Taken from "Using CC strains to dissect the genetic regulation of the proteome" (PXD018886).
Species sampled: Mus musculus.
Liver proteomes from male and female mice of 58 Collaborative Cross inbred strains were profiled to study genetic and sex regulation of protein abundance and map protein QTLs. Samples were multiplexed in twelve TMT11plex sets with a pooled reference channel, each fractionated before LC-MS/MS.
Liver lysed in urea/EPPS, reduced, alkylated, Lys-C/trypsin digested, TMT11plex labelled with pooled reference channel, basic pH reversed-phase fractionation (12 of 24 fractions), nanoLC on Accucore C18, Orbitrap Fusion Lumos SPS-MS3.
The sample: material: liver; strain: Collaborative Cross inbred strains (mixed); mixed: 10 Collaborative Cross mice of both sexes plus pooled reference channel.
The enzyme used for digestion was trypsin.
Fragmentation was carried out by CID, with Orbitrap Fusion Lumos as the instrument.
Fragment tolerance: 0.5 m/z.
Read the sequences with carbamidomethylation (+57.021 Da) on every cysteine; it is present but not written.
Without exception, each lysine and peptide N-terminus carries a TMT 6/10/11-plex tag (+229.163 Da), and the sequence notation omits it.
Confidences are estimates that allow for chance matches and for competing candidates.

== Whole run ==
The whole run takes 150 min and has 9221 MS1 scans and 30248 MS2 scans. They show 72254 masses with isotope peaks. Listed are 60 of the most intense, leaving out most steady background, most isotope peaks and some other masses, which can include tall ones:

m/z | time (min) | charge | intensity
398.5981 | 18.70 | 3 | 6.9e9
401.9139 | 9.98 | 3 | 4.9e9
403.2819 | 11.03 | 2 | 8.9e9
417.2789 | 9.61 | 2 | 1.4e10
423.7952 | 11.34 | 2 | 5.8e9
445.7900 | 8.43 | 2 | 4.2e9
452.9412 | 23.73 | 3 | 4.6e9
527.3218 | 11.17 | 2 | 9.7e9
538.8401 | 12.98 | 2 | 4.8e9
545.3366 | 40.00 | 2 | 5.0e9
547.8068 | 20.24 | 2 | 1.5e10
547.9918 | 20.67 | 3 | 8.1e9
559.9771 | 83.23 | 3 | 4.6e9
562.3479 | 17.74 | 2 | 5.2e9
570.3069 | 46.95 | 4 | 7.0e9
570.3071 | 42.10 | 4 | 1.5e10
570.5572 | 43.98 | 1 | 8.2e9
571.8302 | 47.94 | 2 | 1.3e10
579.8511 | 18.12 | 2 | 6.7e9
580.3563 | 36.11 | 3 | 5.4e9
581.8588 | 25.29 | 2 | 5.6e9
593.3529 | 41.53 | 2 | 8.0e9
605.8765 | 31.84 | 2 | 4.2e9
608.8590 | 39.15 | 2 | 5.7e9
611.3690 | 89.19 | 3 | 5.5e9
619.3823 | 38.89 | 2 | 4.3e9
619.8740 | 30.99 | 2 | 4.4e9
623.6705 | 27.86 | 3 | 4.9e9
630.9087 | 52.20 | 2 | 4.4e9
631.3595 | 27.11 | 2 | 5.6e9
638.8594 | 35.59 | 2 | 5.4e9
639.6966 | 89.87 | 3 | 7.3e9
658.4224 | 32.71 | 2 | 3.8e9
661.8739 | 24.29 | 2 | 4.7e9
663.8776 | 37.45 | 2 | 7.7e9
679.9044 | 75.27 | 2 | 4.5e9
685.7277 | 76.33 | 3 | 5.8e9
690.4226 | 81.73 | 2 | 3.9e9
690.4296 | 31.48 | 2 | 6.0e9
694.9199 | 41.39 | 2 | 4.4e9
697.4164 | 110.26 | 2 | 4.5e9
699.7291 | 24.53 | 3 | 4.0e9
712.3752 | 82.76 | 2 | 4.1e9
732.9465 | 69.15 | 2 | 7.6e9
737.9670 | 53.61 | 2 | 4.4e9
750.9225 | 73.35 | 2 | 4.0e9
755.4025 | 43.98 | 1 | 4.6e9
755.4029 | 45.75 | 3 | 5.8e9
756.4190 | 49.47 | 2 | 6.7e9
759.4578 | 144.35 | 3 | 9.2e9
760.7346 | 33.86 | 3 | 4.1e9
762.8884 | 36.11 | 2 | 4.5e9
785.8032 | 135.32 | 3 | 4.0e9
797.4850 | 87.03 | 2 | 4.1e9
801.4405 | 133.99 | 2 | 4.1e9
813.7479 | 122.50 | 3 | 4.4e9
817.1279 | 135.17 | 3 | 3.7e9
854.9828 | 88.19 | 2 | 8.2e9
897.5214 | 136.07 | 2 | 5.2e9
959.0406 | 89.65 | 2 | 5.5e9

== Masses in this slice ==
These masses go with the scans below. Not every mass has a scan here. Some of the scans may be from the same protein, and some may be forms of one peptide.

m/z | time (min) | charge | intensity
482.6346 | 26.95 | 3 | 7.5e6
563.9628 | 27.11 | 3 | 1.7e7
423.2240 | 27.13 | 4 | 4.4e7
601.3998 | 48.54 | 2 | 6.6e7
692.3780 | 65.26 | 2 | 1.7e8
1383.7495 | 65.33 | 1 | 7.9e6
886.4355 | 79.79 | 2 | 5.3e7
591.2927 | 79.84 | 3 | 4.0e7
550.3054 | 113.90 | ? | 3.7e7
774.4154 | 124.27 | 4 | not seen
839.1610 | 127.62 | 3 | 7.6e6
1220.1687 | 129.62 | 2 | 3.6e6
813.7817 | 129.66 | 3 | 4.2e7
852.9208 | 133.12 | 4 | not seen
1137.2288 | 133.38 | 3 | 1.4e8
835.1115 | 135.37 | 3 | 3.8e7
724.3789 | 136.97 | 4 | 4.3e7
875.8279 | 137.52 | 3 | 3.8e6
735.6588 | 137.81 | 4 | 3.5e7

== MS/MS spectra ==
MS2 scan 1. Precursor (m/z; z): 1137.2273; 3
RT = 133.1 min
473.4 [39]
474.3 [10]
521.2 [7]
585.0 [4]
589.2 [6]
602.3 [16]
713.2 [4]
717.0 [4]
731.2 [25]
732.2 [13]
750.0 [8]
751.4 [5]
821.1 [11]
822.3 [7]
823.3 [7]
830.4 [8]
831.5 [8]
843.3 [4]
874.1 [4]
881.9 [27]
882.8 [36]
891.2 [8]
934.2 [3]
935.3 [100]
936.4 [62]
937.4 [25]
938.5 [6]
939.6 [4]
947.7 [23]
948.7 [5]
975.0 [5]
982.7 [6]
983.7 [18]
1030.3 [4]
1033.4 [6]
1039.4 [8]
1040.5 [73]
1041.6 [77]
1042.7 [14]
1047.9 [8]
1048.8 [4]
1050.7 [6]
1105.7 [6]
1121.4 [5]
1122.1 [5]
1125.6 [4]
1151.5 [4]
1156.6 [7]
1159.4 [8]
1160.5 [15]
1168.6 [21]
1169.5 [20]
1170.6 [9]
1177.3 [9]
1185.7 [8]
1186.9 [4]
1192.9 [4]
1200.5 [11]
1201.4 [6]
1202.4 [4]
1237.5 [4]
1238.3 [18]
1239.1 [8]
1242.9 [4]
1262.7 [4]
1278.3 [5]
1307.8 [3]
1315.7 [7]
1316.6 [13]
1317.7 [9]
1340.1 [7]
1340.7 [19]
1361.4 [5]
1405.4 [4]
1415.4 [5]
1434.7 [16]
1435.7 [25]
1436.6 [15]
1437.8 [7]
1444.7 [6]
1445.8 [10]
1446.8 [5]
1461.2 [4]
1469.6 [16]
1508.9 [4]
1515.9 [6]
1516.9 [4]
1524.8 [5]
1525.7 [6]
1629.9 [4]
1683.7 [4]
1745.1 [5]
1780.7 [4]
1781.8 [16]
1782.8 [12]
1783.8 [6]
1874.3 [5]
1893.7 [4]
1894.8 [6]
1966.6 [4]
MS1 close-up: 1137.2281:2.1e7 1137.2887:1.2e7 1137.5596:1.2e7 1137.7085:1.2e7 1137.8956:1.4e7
Call: CCAEAN[+0.9840]PPACYGTVLAEFQPLVEEPK [80%]
Identified fragments:
473.4,y2
602.3,y3
731.2,y4
830.4,y5
1040.5,y7
1168.6,y8
1315.7,y9
1444.7,y10
1515.9,y11
1237.5,y20(2+)
821.1,b5
1033.4,b7
1361.4,b10
1781.8,b14
891.2,b14(2+)
1894.8,b15
947.7,b15(2+)
983.7,b16(2+)
1047.9,b17(2+)
1185.7,b19(2+)
1340.1,b22(2+)
1469.6,b24(2+)
882.8,b14-18(2+)
474.3,y2+i
732.2,y4+i
822.3,b5+i
1516.9,y11+i
1782.8,b14+i

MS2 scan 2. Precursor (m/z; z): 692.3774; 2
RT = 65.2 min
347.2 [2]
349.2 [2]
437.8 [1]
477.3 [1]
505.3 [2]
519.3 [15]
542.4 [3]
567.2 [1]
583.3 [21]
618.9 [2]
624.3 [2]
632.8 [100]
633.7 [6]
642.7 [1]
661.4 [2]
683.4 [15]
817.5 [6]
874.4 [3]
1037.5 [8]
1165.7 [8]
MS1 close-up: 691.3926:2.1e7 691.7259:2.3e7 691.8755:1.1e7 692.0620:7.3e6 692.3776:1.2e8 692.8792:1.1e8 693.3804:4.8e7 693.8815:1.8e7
Call: LQAFQGYQVT [99%]
Identified fragments:
347.2,y3
542.4,b3
817.5,b5
874.4,b6
1037.5,b7
1165.7,b8
661.4,a4
683.4,precursor-18(2+)

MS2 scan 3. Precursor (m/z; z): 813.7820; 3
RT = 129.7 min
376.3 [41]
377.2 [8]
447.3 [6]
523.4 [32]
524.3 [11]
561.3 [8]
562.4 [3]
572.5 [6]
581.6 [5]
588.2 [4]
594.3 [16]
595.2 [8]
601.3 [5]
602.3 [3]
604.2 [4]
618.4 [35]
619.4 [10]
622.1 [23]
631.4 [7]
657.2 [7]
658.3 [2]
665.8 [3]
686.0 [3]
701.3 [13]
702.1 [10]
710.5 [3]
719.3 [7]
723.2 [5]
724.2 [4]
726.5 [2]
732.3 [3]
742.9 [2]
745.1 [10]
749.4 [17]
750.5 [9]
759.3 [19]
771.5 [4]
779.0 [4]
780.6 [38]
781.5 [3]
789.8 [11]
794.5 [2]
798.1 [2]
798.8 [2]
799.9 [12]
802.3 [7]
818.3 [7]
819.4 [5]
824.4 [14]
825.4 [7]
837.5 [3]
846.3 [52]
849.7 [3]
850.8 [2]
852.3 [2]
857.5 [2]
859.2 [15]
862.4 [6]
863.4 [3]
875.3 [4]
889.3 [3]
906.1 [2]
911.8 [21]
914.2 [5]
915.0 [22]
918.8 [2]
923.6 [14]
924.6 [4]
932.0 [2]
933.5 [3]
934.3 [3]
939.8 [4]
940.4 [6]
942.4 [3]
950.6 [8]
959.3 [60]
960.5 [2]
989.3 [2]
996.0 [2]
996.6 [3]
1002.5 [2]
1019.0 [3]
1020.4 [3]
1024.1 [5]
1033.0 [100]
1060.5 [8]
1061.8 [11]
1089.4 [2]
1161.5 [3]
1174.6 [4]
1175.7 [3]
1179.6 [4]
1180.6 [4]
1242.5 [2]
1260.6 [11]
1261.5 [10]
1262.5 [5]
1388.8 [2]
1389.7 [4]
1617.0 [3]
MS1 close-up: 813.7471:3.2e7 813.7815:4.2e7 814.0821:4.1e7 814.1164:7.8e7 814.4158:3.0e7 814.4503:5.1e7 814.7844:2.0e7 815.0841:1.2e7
Call: NFLDVGGGATVQQVTEAFK [99%]
Identified fragments:
376.3,y1
523.4,y2
594.3,y3
824.4,y5
1179.6,y8
604.2,b3
719.3,b4
818.3,b5
1060.5,b9
1260.6,b11
1388.8,b12
759.3,b13(2+)
859.2,b15(2+)
959.3,b17(2+)
1033.0,b18(2+)
701.3,b4-18
857.5,b6-18
622.1,b11-18(2+)
799.9,b14-18(2+) or b14-17(2+)
923.6,y6 or b16(2+)
377.2,y1+i
524.3,y2+i
595.2,y3+i
825.4,y5+i
1261.5,b11+i

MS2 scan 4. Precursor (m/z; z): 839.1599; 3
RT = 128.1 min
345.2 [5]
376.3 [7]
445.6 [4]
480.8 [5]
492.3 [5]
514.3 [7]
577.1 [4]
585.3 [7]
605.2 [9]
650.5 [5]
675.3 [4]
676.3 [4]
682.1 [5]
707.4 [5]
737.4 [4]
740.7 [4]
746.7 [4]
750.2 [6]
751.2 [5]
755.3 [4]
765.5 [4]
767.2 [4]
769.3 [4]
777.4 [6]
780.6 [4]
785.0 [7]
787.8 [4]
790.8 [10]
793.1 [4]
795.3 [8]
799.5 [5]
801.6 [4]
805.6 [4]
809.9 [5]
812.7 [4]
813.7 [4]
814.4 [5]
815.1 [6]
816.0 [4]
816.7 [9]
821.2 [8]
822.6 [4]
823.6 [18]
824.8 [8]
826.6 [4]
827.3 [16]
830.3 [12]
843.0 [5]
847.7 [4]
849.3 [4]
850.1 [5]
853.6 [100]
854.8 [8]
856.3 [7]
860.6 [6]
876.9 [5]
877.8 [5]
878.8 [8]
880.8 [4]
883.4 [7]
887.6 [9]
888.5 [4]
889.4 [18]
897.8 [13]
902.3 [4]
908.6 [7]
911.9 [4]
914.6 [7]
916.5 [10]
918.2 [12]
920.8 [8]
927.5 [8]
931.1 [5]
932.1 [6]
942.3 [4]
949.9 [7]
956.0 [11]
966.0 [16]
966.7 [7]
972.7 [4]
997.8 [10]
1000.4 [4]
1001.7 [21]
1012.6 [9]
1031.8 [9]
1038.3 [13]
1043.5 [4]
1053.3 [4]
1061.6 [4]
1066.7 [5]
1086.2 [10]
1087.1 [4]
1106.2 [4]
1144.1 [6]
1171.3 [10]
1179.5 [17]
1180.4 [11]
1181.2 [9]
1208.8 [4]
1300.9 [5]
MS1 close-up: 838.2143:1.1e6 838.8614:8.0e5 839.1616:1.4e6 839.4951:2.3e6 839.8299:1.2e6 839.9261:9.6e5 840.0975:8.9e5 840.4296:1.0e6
Call: DFLAGGVAAAISKTAVAPIER [99%]
Identified fragments:
514.3,y4
1300.9,y10
956.0,y18(2+)
1012.6,y19(2+)
1086.2,y20(2+)
345.2,b1
492.3,b2
605.2,b3
676.3,b4
889.4,b7
1031.8,b9
916.5,b15(2+)
966.0,b16(2+)
1001.7,b17(2+)
1171.3,b20(2+)

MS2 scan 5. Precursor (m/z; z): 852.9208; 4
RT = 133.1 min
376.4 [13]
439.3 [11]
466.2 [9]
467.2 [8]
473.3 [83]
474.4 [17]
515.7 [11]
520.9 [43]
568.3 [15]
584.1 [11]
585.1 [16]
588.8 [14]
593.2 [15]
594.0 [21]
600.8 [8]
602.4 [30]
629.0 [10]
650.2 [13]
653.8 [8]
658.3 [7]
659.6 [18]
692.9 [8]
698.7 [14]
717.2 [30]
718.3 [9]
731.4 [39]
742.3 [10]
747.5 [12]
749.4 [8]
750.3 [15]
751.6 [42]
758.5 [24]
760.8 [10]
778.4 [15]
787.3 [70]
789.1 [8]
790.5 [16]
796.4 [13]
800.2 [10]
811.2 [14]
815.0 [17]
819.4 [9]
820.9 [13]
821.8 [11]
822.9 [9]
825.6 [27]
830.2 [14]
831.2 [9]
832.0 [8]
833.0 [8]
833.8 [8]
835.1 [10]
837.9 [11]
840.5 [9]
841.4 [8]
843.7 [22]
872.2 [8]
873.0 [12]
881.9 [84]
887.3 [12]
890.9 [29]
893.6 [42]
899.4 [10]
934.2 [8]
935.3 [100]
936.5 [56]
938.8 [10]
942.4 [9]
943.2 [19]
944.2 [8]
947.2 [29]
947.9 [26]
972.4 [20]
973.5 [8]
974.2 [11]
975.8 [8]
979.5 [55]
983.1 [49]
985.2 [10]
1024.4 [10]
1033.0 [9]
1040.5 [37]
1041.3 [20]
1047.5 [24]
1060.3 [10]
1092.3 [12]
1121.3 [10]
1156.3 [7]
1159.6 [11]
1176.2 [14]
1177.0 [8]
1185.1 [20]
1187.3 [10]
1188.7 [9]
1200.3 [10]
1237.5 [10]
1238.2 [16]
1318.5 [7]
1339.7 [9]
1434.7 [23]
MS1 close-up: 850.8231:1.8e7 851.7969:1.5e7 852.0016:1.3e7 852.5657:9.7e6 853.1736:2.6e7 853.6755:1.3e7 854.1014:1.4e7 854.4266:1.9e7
Call: CCAEANPPACYGTVLAEFQPLVEEPK [99%]
Identified fragments:
376.4,y1
473.3,y2
602.4,y3
731.4,y4
1040.5,y7
520.9,y7(2+)
658.3,y9(2+)
815.0,y12(2+)
750.3,b4
935.3,b6
600.8,b9(2+)
890.9,b14(2+)
983.1,b16(2+)
1047.5,b17(2+)
1185.1,b19(2+)
1339.7,b22(2+)
749.4,y11-18(2+)
881.9,b14-18(2+)
474.4,y2+i
936.5,b6+i
1041.3,y7+i

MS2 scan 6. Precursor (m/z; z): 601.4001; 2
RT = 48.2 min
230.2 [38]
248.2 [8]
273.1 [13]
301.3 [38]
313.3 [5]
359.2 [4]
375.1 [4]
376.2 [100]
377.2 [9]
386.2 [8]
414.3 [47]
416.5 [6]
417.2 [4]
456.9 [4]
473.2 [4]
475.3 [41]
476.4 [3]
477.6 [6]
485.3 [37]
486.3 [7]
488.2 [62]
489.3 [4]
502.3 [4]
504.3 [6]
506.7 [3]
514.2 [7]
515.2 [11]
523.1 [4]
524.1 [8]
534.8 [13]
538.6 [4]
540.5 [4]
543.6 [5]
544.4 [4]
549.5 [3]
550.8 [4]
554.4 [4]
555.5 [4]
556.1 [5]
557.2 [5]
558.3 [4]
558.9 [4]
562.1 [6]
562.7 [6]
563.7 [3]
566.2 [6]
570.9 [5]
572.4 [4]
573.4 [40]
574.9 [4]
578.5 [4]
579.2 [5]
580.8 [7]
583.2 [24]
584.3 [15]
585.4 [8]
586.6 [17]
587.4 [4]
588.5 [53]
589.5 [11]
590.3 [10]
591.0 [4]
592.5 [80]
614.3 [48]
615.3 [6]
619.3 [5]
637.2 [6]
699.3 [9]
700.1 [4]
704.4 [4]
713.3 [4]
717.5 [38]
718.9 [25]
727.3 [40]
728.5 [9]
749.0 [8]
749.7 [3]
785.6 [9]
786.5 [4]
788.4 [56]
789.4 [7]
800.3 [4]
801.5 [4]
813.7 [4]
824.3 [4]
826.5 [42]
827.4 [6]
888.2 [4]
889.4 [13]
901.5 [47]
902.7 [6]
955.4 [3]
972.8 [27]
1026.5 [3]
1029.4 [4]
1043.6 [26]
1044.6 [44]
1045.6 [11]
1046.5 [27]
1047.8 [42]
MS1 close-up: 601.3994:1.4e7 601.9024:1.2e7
Call: ALAELVK [99%]
Identified fragments:
376.2,y1
475.3,y2
588.5,y3
717.5,y4
788.4,y5
901.5,y6
301.3,b1
414.3,b2
485.3,b3
614.3,b4
727.3,b5
826.5,b6
273.1,a1
386.2,a2
592.5,precursor-18(2+)
377.2,y1+i
476.4,y2+i
486.3,b3+i
589.5,y3+i
615.3,b4+i
728.5,b5+i
789.4,y5+i
827.4,b6+i

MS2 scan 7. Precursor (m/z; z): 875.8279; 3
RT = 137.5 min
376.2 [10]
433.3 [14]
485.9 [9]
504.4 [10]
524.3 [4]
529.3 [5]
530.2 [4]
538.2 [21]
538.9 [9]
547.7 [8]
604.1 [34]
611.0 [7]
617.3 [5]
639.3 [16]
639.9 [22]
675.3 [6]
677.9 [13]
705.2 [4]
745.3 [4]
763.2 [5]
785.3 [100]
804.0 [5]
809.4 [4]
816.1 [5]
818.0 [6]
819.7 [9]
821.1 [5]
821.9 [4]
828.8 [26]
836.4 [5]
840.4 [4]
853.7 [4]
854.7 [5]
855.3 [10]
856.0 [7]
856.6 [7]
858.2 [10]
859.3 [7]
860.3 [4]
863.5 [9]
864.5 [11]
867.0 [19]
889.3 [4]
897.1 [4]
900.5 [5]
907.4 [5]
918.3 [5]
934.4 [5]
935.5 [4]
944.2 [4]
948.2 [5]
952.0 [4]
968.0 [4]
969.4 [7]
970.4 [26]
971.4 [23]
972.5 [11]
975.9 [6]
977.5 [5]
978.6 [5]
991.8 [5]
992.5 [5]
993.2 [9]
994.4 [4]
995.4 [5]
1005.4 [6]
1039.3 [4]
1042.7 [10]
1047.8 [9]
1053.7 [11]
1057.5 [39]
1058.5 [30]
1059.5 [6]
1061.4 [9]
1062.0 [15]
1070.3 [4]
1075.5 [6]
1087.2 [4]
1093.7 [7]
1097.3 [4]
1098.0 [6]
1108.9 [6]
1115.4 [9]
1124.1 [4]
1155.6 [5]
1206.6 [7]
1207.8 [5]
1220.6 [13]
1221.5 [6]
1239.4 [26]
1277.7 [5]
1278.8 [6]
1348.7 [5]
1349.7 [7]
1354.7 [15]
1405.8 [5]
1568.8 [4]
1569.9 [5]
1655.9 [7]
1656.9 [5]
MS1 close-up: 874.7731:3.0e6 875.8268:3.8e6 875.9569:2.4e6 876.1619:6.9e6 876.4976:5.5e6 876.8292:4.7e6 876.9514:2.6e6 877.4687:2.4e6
Call: SVYGSLASVLAQYSPQQLAGK [99%]
Identified fragments:
376.2,y1
433.3,y2
504.4,y3
617.3,y4
745.3,y5
970.4,y7
485.9,y7(2+)
1057.5,y8
1220.6,y9
1348.7,y10
952.0,y16(2+)
836.4,b6
907.4,b7
1093.7,b9
1206.6,b10
604.1,b10(2+)
1277.7,b11
639.3,b11(2+)
1405.8,b12
1568.8,b13
785.3,b13(2+)
1655.9,b14
828.8,b14(2+)
1062.0,b18(2+)
819.7,b14-18(2+)
1058.5,y8+i
1207.8,b10+i
1221.5,y9+i
1656.9,b14+i

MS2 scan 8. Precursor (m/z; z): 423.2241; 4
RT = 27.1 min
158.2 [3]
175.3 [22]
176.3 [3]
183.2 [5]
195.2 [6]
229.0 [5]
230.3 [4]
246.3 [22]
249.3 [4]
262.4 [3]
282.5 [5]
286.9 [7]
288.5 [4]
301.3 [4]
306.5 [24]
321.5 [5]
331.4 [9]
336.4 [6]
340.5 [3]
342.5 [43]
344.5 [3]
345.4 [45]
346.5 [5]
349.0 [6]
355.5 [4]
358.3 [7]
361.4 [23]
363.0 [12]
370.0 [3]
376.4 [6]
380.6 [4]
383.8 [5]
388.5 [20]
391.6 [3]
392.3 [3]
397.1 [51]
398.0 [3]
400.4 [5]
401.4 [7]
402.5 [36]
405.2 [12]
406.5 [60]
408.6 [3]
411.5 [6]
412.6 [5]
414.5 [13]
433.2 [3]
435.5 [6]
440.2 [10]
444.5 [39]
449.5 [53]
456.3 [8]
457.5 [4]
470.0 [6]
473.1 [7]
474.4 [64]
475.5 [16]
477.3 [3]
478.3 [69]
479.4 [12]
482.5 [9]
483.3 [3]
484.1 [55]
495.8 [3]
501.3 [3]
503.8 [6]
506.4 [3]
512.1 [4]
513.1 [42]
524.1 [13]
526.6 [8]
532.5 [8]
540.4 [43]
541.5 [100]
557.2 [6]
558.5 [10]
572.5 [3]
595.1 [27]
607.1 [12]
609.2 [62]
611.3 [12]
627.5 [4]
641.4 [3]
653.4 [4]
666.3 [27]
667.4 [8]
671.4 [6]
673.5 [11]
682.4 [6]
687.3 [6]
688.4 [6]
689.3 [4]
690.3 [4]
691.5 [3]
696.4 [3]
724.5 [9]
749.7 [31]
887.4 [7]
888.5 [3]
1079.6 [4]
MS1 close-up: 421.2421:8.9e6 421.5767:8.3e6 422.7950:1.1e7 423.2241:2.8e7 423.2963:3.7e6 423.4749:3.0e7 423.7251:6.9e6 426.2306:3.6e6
Call: TFMGHYLHEVAR [99%]
Identified fragments:
175.3,y1
246.3,y2
345.4,y3
474.4,y4
611.3,y5
306.5,y5(2+)
724.5,y6
363.0,y6(2+)
887.4,y7
444.5,y7(2+)
513.1,y8(2+)
342.5,y8(3+)
541.5,y9(2+)
361.4,y9(3+)
607.1,y10(2+)
405.2,y10(3+)
331.4,b1
478.3,b2
666.3,b4
402.5,b5(2+)
484.1,b6(2+)
1079.6,b7
540.4,b7(2+)
609.2,b8(2+)
406.5,b8(3+)
673.5,b9(2+)
449.5,b9(3+)
482.5,b10(3+)
456.3,y4-18
532.5,y9-18(2+)
749.7,b11-18(2+)
475.5,y4+i
479.4,b2+i
667.4,b4+i
888.5,y7+i

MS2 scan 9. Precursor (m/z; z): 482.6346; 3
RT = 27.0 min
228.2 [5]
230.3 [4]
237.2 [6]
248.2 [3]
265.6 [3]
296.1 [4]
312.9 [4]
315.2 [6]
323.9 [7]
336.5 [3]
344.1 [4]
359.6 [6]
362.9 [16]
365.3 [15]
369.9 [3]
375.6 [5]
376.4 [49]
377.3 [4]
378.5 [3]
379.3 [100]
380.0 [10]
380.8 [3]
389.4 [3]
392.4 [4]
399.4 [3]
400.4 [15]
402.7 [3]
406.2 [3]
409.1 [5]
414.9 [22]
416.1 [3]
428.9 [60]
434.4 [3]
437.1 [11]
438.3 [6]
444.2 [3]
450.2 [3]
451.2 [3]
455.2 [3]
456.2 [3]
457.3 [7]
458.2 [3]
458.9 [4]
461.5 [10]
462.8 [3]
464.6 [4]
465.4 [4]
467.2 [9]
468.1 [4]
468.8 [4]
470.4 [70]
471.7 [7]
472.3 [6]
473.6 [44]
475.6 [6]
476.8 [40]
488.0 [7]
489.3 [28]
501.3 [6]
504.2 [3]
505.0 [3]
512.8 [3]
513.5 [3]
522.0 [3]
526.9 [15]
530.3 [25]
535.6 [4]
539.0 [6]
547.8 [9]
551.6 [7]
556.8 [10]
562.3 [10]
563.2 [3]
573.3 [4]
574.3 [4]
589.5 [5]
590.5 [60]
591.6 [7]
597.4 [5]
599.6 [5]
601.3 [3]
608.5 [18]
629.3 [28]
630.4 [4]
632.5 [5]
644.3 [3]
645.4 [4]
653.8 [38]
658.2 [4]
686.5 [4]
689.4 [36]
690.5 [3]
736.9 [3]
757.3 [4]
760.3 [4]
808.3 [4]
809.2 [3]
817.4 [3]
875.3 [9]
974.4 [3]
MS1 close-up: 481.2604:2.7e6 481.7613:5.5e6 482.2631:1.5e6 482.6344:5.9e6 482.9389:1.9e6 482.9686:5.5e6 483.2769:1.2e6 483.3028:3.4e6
Call: YHVQVTIK [99%]
Identified fragments:
376.4,y1
489.3,y2
590.5,y3
689.4,y4
530.3,b2
629.3,b3
757.3,b4
379.3,b4(2+)
428.9,b5(2+)
400.4,y5-18(2+)
470.4,b6-18(2+)
526.9,b7-18(2+)
365.3,a1
476.8,precursor-18(3+)
377.3,y1+i
591.6,y3+i
630.4,b3+i
690.5,y4+i

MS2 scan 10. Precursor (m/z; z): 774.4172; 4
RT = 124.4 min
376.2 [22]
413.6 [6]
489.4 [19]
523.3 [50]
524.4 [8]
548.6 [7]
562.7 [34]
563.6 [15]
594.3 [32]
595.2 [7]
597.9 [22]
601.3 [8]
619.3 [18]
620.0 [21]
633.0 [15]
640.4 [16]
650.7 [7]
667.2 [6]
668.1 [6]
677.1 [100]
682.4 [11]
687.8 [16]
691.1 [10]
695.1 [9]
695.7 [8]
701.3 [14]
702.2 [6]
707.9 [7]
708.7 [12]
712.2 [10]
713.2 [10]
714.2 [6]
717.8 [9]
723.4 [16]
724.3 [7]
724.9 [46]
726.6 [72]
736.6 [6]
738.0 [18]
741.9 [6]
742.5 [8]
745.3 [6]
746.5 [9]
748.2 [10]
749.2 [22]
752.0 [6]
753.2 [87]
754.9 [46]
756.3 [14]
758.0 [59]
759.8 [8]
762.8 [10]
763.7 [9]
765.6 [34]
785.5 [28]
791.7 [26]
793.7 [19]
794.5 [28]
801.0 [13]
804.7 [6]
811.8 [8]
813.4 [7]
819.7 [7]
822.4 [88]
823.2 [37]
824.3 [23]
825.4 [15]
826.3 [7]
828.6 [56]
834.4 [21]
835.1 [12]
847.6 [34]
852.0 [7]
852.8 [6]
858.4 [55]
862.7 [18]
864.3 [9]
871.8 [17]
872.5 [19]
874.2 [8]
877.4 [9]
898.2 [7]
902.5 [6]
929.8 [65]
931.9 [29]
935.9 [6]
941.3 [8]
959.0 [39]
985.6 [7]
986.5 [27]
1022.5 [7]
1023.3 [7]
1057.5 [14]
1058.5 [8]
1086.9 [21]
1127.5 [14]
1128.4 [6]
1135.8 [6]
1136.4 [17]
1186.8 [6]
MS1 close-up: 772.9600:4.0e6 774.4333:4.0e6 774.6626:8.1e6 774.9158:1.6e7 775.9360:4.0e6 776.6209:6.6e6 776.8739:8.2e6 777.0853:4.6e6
Call: no reliable match

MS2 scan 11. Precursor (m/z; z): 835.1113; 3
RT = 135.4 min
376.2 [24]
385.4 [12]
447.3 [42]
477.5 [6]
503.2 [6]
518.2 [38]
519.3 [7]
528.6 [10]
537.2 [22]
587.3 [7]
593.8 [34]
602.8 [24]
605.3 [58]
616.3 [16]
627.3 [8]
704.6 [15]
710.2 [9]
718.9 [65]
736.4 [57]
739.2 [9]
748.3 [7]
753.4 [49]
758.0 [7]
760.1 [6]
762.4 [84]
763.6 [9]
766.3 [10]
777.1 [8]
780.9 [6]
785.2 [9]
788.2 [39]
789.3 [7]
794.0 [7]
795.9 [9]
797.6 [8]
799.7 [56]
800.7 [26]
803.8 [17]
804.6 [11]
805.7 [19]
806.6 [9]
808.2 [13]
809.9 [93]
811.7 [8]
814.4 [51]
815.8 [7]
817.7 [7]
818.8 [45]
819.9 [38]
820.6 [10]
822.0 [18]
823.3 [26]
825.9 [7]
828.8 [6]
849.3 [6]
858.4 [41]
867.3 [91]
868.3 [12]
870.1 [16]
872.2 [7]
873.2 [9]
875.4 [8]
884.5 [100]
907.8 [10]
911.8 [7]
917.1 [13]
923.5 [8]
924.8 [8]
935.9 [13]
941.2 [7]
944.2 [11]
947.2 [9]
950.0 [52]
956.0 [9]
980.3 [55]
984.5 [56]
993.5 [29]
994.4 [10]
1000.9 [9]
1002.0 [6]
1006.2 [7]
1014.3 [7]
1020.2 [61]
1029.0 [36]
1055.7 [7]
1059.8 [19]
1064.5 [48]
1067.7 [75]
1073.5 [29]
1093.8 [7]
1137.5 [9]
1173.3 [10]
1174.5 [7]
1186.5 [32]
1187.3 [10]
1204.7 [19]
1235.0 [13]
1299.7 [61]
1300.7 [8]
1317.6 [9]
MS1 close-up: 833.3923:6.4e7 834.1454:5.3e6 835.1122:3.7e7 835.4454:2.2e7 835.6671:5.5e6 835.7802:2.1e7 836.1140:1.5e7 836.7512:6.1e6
Call: SWIGDGNNILHSIMMSAAK [99%]
Identified fragments:
376.2,y1
447.3,y2
518.2,y3
605.3,y4
736.4,y5
867.3,y6
980.3,y7
1067.7,y8
1204.7,y9
602.8,y9(2+)
1317.6,y10
858.4,y14(2+)
1000.9,y17(2+)
503.2,b2
616.3,b3
788.2,b5
1073.5,b8
1186.5,b9
593.8,b9(2+)
1299.7,b10
718.9,b11(2+)
762.4,b12(2+)
818.8,b13(2+)
884.5,b14(2+)
950.0,b15(2+)
993.5,b16(2+)
1029.0,b17(2+)
1064.5,b18(2+)
587.3,y4-18
875.4,b14-18(2+)
519.3,y3+i
789.3,b5+i
868.3,y6+i
1187.3,b9+i
1300.7,b10+i

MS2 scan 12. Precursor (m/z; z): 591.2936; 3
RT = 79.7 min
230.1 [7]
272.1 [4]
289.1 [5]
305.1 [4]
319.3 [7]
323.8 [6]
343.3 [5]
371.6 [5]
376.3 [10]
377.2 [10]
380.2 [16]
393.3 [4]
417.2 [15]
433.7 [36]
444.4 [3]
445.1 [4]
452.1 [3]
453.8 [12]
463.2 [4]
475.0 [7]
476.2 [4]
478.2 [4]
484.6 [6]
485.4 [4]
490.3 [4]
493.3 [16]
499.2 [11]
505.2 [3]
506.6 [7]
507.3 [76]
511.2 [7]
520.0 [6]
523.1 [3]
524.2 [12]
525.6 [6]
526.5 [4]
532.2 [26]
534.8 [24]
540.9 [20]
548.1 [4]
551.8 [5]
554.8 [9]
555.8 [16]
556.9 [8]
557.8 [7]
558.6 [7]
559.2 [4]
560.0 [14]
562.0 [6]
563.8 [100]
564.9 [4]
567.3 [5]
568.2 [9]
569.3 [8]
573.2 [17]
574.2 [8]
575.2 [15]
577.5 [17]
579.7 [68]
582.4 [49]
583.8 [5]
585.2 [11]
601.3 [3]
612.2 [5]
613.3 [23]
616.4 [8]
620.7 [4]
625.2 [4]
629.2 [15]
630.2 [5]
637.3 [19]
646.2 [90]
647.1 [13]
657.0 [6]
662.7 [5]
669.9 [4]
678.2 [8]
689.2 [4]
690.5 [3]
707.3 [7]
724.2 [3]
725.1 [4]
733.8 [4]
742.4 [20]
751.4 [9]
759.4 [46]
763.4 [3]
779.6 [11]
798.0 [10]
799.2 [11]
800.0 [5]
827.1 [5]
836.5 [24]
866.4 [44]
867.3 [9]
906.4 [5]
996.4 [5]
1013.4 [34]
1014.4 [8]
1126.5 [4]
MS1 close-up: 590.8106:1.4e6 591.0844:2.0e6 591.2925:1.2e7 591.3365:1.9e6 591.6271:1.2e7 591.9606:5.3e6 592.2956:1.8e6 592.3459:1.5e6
Call: M[+15.9949]FLNDFLNDQNR [99%]
Identified fragments:
289.1,y2
417.2,y3
532.2,y4
646.2,y5
759.4,y6
380.2,y6(2+)
906.4,y7
453.8,y7(2+)
511.2,y8(2+)
568.2,y9(2+)
524.2,b2
637.3,b3
751.4,b4
866.4,b5
433.7,b5(2+)
1013.4,b6
507.3,b6(2+)
1126.5,b7
563.8,b7(2+)
620.7,b8(2+)
742.4,b10(2+)
799.2,b11(2+)
272.1,y2-17
629.2,y5-17
554.8,b7-18(2+)
585.2,precursor-18(3+)
630.2,y5-17+i
647.1,y5+i
867.3,b5+i
1014.4,b6+i

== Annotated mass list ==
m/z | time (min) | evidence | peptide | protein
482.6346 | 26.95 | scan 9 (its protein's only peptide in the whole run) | YHVQVTIK | Mtif3 (rests on one peptide)
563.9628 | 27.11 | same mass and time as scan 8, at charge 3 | TFMGHYLHEVAR | Alb
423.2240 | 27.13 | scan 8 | TFMGHYLHEVAR | Alb
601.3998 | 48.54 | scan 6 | ALAELVK | Alb
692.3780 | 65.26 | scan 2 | LQAFQGYQVT | Otc
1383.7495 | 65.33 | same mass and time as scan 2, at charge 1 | LQAFQGYQVT | Otc
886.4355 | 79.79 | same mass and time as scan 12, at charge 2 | M[+15.9949]FLNDFLNDQNR | Hmgcs1
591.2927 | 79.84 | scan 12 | M[+15.9949]FLNDFLNDQNR | Hmgcs1
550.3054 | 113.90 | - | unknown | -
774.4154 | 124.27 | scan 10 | unknown | -
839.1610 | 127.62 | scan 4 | DFLAGGVAAAISKTAVAPIER | Slc25a5
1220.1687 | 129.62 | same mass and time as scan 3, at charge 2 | NFLDVGGGATVQQVTEAFK | Sucla2
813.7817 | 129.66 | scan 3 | NFLDVGGGATVQQVTEAFK | Sucla2
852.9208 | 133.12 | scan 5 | CCAEANPPACYGTVLAEFQPLVEEPK | Alb
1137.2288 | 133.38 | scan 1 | CCAEAN[+0.9840]PPACYGTVLAEFQPLVEEPK (uncertain) | Alb, if the peptide is right
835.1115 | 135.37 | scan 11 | SWIGDGNNILHSIMMSAAK | Otc
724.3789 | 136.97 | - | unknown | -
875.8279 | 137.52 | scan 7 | SVYGSLASVLAQYSPQQLAGK | Hmgcs1
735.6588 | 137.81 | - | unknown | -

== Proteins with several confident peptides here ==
- Scans 2 and 11: 2 peptides of Ornithine transcarbamylase, mitochondrial (Otc, P11725). These scans cover residues 192-210 and 278-287 of its 354 residues.
- Scans 5, 6 and 8: 3 peptides of Albumin (Alb, P07724). These scans cover residues 157-168, 384-409 and 552-558 of its 608 residues. Scan 1 may belong here too.
- Scans 7 and 12: 2 peptides of Hydroxymethylglutaryl-CoA synthase, cytoplasmic (Hmgcs1, Q8JZK9). These scans cover residues 278-289 and 348-368 of its 520 residues.